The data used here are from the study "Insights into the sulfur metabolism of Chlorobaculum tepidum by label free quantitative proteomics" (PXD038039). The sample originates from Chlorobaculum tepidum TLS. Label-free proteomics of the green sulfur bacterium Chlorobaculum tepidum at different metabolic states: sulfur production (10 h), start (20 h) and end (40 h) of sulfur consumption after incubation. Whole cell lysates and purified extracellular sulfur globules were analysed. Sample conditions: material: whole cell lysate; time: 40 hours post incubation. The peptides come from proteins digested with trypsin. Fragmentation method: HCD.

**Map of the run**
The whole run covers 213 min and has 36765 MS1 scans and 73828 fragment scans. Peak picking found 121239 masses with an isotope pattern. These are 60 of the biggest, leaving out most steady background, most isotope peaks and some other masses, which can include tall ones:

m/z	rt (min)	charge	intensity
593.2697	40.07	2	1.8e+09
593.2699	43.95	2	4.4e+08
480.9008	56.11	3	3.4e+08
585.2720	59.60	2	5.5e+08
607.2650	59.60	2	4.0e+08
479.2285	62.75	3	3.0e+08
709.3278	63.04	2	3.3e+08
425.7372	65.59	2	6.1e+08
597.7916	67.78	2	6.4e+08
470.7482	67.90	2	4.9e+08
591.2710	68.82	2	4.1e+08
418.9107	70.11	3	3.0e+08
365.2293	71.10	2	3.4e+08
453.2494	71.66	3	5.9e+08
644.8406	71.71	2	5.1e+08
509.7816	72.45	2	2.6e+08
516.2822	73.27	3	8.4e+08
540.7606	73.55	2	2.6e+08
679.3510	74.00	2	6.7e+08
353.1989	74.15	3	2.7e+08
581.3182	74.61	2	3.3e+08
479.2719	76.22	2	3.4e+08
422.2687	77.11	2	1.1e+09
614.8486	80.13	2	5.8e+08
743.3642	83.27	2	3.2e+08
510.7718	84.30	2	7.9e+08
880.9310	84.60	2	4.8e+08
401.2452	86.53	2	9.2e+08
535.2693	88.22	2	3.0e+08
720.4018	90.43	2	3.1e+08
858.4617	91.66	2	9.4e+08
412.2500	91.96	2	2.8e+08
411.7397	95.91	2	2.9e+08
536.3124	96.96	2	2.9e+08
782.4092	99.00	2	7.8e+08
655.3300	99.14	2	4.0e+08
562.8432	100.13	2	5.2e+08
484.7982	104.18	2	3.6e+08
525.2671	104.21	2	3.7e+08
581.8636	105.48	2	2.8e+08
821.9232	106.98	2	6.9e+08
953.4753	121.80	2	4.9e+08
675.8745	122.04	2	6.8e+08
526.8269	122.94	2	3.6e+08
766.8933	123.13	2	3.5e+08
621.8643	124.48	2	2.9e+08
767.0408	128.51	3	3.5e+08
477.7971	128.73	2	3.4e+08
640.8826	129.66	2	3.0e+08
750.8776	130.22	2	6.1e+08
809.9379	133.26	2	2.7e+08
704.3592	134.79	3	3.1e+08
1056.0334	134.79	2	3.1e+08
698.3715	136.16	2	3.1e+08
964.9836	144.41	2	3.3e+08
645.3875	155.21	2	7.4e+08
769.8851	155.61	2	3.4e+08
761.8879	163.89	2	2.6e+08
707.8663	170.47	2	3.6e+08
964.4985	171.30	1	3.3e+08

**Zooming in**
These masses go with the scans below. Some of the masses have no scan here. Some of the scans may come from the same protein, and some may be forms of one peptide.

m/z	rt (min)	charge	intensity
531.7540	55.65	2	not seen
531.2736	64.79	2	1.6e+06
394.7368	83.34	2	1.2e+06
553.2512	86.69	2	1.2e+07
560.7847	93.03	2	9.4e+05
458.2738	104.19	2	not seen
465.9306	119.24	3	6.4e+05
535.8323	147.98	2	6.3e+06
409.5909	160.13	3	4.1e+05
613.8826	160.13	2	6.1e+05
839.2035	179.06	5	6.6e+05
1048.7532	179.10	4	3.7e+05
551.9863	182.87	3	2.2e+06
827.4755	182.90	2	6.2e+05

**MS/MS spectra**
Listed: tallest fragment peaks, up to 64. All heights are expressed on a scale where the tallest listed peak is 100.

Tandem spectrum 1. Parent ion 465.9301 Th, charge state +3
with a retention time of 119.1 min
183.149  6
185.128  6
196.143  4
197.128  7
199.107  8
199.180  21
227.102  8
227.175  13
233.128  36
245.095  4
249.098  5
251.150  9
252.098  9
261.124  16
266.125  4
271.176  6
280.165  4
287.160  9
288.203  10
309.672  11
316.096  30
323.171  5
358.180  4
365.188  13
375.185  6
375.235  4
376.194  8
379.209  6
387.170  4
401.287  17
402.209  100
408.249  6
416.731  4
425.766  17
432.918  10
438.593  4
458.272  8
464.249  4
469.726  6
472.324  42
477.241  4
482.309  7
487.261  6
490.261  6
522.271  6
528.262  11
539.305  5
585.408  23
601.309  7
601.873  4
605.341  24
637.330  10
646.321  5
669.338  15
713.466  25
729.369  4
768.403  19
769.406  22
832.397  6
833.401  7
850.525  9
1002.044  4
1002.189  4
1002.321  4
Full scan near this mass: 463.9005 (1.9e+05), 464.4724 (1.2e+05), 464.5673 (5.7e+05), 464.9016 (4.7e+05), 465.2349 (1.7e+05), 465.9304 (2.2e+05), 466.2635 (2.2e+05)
Annotation:
  288.203 y2 +IR
  401.287 y3 +L
  472.324 y4 +A
  585.408 y5 +I
  713.466 y6 +Q
  850.525 y7 +H
  425.766 y7++
  482.309 y8++ +L
  271.176 y2-NH3
  316.096 b3-H2O
  379.209 internal LHQ
First choice: EGM[Oxidation]VLHQIALIR (very strong, 99%)

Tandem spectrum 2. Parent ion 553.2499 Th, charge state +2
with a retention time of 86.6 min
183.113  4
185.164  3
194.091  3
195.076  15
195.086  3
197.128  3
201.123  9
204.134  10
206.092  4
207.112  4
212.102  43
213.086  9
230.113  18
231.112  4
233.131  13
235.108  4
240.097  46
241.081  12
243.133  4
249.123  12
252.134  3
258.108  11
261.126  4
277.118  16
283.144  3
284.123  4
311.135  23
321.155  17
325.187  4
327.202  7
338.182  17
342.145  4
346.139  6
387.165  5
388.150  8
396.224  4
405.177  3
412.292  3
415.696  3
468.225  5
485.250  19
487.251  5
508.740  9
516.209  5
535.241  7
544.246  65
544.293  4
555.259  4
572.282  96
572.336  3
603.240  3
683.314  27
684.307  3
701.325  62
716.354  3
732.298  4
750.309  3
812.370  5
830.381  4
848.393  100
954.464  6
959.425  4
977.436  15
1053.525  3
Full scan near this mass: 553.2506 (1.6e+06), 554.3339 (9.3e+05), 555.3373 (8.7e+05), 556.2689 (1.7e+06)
Annotation:
  338.182 y2 +YR
  485.250 y3 +F
  572.282 y4 +S
  701.325 y5 +E
  848.393 y6 +F
  977.436 y7 +E
  258.108 b2 +QE
  405.177 b3 +F
  321.155 y2-NH3
  468.225 y3-NH3
  555.259 y4-NH3
  683.314 y5-H2O
  830.381 y6-H2O
  415.696 y6-H2O++
  959.425 y7-H2O
  240.097 b2-H2O
  241.081 b2-NH3
  387.165 b3-H2O
  388.150 b3-NH3
  516.209 b4-H2O
  603.240 b5-H2O
  750.309 b6-H2O
  230.113 a2
  544.246 parent-H2O++
  207.112 internal SF-CO
  235.108 internal SF
  249.123 internal EF-CO
  277.118 internal EF
First choice: QEFESFYR (very strong, 99%)
Looks chimeric with: M[Oxidation]LGATLVTHQTGPEGK/3 at m/z 552.62, with y2 204.134, b2 261.126, y5 487.251, y7 716.354, y9 954.464, y10 1053.525

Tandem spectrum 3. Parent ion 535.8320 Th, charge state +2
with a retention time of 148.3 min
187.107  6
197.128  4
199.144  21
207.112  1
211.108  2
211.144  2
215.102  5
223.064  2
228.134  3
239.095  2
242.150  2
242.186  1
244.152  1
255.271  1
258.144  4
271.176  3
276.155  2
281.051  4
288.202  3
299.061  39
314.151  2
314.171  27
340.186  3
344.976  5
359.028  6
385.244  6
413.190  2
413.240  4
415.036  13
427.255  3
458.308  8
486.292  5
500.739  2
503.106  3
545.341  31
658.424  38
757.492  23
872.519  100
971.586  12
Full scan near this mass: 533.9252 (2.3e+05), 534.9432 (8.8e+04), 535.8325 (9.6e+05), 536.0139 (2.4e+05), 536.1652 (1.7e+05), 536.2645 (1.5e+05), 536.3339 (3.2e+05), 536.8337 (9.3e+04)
Annotation:
  288.202 y2 +LR
  458.308 y4 +GI
  545.341 y5 +S
  658.424 y6 +L
  757.492 y7 +V
  872.519 y8 +D
  971.586 y9 +V
  199.144 b2 +VV
  314.171 b3 +D
  413.240 b4 +V
  271.176 y2-NH3
  385.244 a4
  187.107 internal VD-CO
  215.102 internal VD
  258.144 internal LSG
  427.255 internal VDVL
First choice: VVDVLSGILR (very strong, 99%)

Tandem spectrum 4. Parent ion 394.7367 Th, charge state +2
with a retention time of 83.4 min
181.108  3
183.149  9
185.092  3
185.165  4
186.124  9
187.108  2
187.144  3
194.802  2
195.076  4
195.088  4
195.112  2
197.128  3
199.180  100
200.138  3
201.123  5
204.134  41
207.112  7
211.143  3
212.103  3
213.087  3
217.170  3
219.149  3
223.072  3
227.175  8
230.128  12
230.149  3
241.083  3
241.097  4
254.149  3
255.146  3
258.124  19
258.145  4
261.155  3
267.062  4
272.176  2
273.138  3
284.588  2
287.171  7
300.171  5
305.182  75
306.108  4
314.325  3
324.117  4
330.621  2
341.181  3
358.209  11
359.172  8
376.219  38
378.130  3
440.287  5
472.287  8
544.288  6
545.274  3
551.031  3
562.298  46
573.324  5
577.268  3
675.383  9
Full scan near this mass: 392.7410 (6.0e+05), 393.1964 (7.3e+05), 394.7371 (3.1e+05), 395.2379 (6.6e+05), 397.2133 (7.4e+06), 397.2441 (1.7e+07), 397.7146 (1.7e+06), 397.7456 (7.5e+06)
Annotation:
  204.134 y2 +GK
  305.182 y3 +T
  376.219 y4 +A
  562.298 y5 +W
  675.383 y6 +I
  227.175 b2 +LI
  186.124 y2-H2O
  187.108 y2-NH3
  287.171 y3-H2O
  358.209 y4-H2O
  544.288 y5-H2O
  545.274 y5-NH3
  273.138 y5-NH3++
  199.180 a2
  230.128 internal WA-CO
  258.124 internal WA
  272.176 internal IW-CO
  300.171 internal IW
  359.172 internal WAT
First choice: LIWATGK (very strong, 99%)

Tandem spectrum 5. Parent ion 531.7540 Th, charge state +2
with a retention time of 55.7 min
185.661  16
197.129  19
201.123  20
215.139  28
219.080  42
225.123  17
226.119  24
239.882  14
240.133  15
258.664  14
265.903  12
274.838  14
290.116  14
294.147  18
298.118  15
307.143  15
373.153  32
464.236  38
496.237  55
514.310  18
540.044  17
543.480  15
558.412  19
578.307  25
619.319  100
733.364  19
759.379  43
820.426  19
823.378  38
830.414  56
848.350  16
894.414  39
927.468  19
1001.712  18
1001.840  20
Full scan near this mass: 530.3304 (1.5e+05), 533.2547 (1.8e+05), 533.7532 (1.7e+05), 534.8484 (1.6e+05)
Annotation:
  619.319 y5
  823.378 y7 +GM[Oxidation]
  894.414 y8 +A
  496.237 y9++ +P
  240.133 b3 +APA
  759.379 y7-CH4SO
  830.414 y8-CH4SO
  927.468 y9-CH4SO
  464.236 y9-CH4SO++
  226.119 internal PAG
  373.153 internal PAGM[Oxidation]
First choice: APAGM[Oxidation]PEFAR (moderate, 75%); or other (very weak, 25%)

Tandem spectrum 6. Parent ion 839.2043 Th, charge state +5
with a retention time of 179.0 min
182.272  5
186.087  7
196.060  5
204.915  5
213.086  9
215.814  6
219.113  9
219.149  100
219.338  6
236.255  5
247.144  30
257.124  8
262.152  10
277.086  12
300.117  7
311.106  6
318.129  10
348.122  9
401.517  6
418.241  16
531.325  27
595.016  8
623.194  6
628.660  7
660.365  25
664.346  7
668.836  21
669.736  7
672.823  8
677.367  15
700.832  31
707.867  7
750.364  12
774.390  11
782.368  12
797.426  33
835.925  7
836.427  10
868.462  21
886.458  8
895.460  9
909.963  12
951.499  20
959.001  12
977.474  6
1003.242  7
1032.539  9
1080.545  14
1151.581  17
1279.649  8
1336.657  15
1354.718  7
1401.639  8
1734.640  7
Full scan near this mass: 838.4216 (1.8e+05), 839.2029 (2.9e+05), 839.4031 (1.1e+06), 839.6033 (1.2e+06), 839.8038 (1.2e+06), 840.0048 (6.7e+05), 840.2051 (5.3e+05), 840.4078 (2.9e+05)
Annotation:
  262.152 y2 +SR
  418.241 y4 +GV
  531.325 y5 +L
  660.365 y6 +E
  797.426 y7 +H
  868.462 y8 +A
  700.832 y14++
  782.368 y15++ +Y
  247.144 b2 +FV
  774.390 b14++
  959.001 b17++ +LQQ
  1032.539 b18++ +F
  951.499 y9-CH4SO
  1080.545 y10-CH4SO
  1151.581 y11-CH4SO
  1336.657 y14-CH4SO
  668.836 y14-CH4SO++
  750.364 y15-CH4SO++
  886.458 b16-NH3++
  219.149 a2
  186.087 internal GGA
  213.086 internal DP
  219.113 internal FA
  257.124 internal QQ
  277.086 internal EM[Oxidation]
  300.117 internal TTD-H2O
  311.106 internal M[Oxidation]Y
  318.129 internal TTD
  348.122 internal AEM[Oxidation]
First choice: FVTTDPVSAHELHLLQQFFAAEM[Oxidation]YGGAAEM[Oxidation]AHELGVSR (strong, 90%)

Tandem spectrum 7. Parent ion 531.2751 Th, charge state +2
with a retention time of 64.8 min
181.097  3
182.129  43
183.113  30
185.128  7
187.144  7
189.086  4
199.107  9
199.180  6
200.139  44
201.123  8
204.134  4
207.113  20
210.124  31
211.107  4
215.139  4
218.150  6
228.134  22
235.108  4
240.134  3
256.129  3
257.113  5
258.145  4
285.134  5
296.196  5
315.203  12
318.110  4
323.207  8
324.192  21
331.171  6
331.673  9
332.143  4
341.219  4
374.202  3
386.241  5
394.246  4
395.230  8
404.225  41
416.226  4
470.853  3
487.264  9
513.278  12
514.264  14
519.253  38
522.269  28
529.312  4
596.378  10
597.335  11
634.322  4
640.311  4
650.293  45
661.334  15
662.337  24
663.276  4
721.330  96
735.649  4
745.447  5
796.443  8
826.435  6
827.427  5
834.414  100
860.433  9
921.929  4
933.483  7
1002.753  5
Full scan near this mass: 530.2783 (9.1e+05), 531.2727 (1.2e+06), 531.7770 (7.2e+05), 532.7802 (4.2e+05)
Annotation:
  404.225 y4
  519.253 y5 +D
  650.293 y6 +M
  721.330 y7 +A
  834.414 y8 +I
  933.483 y9 +V
  228.134 b2 +QV
  341.219 b3 +I
  210.124 b2-H2O
  211.107 b2-NH3
  323.207 b3-H2O
  324.192 b3-NH3
  394.246 b4-H2O
  395.230 b4-NH3
  640.311 b6-H2O
  200.139 a2
  522.269 parent-H2O++
  185.128 internal IA
  318.110 internal AMD
First choice: QVIAMDASAR (very strong, 99%)

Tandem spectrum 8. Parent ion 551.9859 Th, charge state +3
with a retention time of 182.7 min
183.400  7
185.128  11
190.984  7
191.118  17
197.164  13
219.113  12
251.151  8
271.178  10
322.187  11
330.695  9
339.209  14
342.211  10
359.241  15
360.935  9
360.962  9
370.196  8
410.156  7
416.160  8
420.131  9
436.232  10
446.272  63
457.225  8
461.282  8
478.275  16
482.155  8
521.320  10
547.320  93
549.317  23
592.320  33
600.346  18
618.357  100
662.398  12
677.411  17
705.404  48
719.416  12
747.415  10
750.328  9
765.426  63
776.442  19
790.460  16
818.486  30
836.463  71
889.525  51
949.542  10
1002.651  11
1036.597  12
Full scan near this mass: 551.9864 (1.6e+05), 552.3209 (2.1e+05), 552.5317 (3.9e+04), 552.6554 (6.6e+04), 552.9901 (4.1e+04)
Annotation:
  359.241 y3 +AIR
  446.272 y4 +S
  547.320 y5 +T
  618.357 y6 +A
  765.426 y7 +F
  836.463 y8 +A
  949.542 y9 +L
  478.275 b5
  592.320 b6 +N
  705.404 b7 +I
  818.486 b8 +L
  889.525 b9 +A
  1036.597 b10 +F
  271.178 y2-NH3
  342.211 y3-NH3
  600.346 y6-H2O
  747.415 y7-H2O
  677.411 a7
  185.128 internal AL
  191.118 internal AF-CO
  219.113 internal AF
  251.151 internal LH
  322.187 internal ALH
  436.232 internal ALHN
First choice: GVALHNILAFATSAIR (very strong, 99%)

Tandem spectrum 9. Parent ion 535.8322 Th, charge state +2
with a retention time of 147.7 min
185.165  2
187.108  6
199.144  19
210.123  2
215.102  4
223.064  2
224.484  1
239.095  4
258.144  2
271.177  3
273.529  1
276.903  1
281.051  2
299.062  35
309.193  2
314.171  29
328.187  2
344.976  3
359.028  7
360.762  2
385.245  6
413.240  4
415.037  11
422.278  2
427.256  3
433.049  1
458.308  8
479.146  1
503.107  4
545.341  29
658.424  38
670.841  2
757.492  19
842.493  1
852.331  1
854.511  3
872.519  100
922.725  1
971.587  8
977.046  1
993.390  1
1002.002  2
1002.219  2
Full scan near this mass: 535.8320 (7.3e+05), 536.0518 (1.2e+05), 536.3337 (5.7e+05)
The same precursor as scan 3. The peaks in common include scan 3's b3, b4, y4, y5, y6, y7, y8 and y9.
Annotation:
  458.308 y4
  545.341 y5 +S
  658.424 y6 +L
  757.492 y7 +V
  872.519 y8 +D
  971.587 y9 +V
  199.144 b2 +VV
  314.171 b3 +D
  413.240 b4 +V
  271.177 y2-NH3
  854.511 y8-H2O
  385.245 a4
  187.108 internal VD-CO
  215.102 internal VD
  258.144 internal LSG
  328.187 internal DVL
  427.256 internal VDVL
First choice: VVDVLSGILR (very strong, 99%)

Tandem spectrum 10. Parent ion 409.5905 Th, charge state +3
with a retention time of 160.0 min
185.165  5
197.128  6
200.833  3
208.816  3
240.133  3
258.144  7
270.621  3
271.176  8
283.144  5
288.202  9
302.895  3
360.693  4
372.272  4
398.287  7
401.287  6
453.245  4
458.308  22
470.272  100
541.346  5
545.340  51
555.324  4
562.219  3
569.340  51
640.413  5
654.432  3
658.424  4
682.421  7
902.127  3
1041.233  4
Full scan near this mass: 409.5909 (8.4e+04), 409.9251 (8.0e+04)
Relative to scan 9, the neutral mass is about 156.10 Da heavier. The peaks in common include that scan's y4, y5 and y6. Shifted by that mass: that scan's b3 to 470.272 (b4 here), b4 to 569.340 (b5 here).
Annotation:
  288.202 y2 +LR
  401.287 y3 +I
  458.308 y4 +G
  545.340 y5 +S
  658.424 y6 +L
  470.272 b4
  569.340 b5 +V
  682.421 b6 +L
  271.176 y2-NH3
  640.413 y6-H2O
  453.245 b4-NH3
  541.346 a5
  654.432 a6
  240.133 internal LSG-H2O
  258.144 internal LSG
First choice: RVVDVLSGILR (very strong, 99%)

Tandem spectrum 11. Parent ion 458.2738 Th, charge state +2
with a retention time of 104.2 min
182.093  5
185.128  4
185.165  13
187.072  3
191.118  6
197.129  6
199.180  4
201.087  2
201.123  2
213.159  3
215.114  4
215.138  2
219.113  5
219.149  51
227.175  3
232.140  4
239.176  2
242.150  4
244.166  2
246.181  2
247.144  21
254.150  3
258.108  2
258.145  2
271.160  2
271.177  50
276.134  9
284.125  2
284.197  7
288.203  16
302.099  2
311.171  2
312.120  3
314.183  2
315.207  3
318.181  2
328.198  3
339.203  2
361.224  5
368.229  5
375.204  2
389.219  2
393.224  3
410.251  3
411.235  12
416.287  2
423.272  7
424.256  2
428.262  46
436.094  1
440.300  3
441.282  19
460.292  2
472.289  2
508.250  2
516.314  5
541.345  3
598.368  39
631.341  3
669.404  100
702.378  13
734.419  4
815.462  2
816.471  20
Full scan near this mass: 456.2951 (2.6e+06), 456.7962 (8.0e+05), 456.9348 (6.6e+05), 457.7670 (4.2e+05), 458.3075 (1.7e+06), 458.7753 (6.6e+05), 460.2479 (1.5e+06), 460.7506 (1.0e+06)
Annotation:
  232.140 y2 +GR
  428.262 y4 +PV
  541.345 y5 +L
  271.177 y5++
  598.368 y6 +G
  669.404 y7 +A
  816.471 y8 +F
  247.144 b2 +VF
  318.181 b3 +A
  375.204 b4 +G
  215.114 y2-NH3
  314.183 y3-NH3
  410.251 y4-H2O
  411.235 y4-NH3
  219.149 a2
  191.118 internal FA-CO
  197.129 internal PV
  219.113 internal FA
  242.150 internal AGL
  254.150 internal PVG
  276.134 internal FAG
  339.203 internal AGLP
  389.219 internal FAGL
First choice: VFAGLPVGR (very strong, 99%)
Looks chimeric with: VLADLDLR/2 at m/z 457.77, with b2 213.159, b3 284.197, y2 288.203, y4 516.314, y5 631.341, y6 702.378, y7 815.462

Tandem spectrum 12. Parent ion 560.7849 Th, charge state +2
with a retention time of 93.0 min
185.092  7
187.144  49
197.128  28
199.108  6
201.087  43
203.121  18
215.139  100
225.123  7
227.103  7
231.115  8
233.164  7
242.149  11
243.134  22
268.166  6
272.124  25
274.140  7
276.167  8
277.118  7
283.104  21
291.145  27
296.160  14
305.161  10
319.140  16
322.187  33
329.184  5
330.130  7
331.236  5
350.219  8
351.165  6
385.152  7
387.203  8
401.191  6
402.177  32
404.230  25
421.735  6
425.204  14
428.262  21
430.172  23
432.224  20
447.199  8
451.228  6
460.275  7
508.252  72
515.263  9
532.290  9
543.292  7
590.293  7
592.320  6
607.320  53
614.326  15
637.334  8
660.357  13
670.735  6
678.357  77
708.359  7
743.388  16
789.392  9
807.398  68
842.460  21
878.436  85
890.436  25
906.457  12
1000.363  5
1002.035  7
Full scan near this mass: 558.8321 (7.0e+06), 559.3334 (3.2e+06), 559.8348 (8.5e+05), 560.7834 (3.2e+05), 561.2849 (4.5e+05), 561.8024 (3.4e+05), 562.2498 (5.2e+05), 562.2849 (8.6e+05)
Annotation:
  322.187 y2 +FR
  451.228 y3 +E
  508.252 y4 +G
  607.320 y5 +V
  678.357 y6 +A
  807.398 y7 +E
  878.436 y8 +A
  243.134 b2 +EL
  305.161 y2-NH3
  590.293 y5-NH3
  789.392 y7-H2O
  225.123 b2-H2O
  296.160 b3-H2O
  425.204 b4-H2O
  215.139 a2
  201.087 internal AE
  272.124 internal AEA
  277.118 internal EF
First choice: ELAEAVGEFR (very strong, 99%)

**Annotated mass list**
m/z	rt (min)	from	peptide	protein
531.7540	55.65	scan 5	APAGM[Oxidation]PEFAR (uncertain)	RNA 2',3'-cyclic phosphodiesterase (Q8KET7), if the peptide is right
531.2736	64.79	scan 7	QVIAMDASAR	Exopolyphosphatase, putative (Q8KBS0)
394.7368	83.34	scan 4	LIWATGK	RNA 2',3'-cyclic phosphodiesterase (Q8KET7)
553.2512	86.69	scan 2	QEFESFYR	Exopolyphosphatase, putative (Q8KBS0)
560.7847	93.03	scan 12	ELAEAVGEFR	RNA 2',3'-cyclic phosphodiesterase (Q8KET7)
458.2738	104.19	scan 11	VFAGLPVGR	RNA 2',3'-cyclic phosphodiesterase (Q8KET7)
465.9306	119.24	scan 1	EGM[Oxidation]VLHQIALIR	Exopolyphosphatase, putative (Q8KBS0)
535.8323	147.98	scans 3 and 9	VVDVLSGILR	Exopolyphosphatase, putative (Q8KBS0)
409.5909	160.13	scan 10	RVVDVLSGILR	Exopolyphosphatase, putative (Q8KBS0)
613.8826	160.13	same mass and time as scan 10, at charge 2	RVVDVLSGILR	Exopolyphosphatase, putative (Q8KBS0)
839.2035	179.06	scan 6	FVTTDPVSAHELHLLQQFFAAEM[Oxidation]YGGAAEM[Oxidation]AHELGVSR	Exopolyphosphatase, putative (Q8KBS0)
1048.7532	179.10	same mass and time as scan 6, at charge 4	FVTTDPVSAHELHLLQQFFAAEM[Oxidation]YGGAAEM[Oxidation]AHELGVSR	Exopolyphosphatase, putative (Q8KBS0)
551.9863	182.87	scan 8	GVALHNILAFATSAIR	Exopolyphosphatase, putative (Q8KBS0)
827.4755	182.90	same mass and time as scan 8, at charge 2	GVALHNILAFATSAIR	Exopolyphosphatase, putative (Q8KBS0)

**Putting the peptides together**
- Scans 1, 2, 3, 6, 7, 8, 9 and 10: 7 peptides of Exopolyphosphatase, putative (CT1713, Q8KBS0). These scans cover residues 76-91, 175-212, 247-264, 306-317 and 444-454 of its 518 residues.
- Scans 4, 11 and 12: 3 peptides of RNA 2',3'-cyclic phosphodiesterase (CT0595, Q8KET7). These scans cover residues 6-24 and 88-94 of its 192 residues. Scan 5 may belong here too.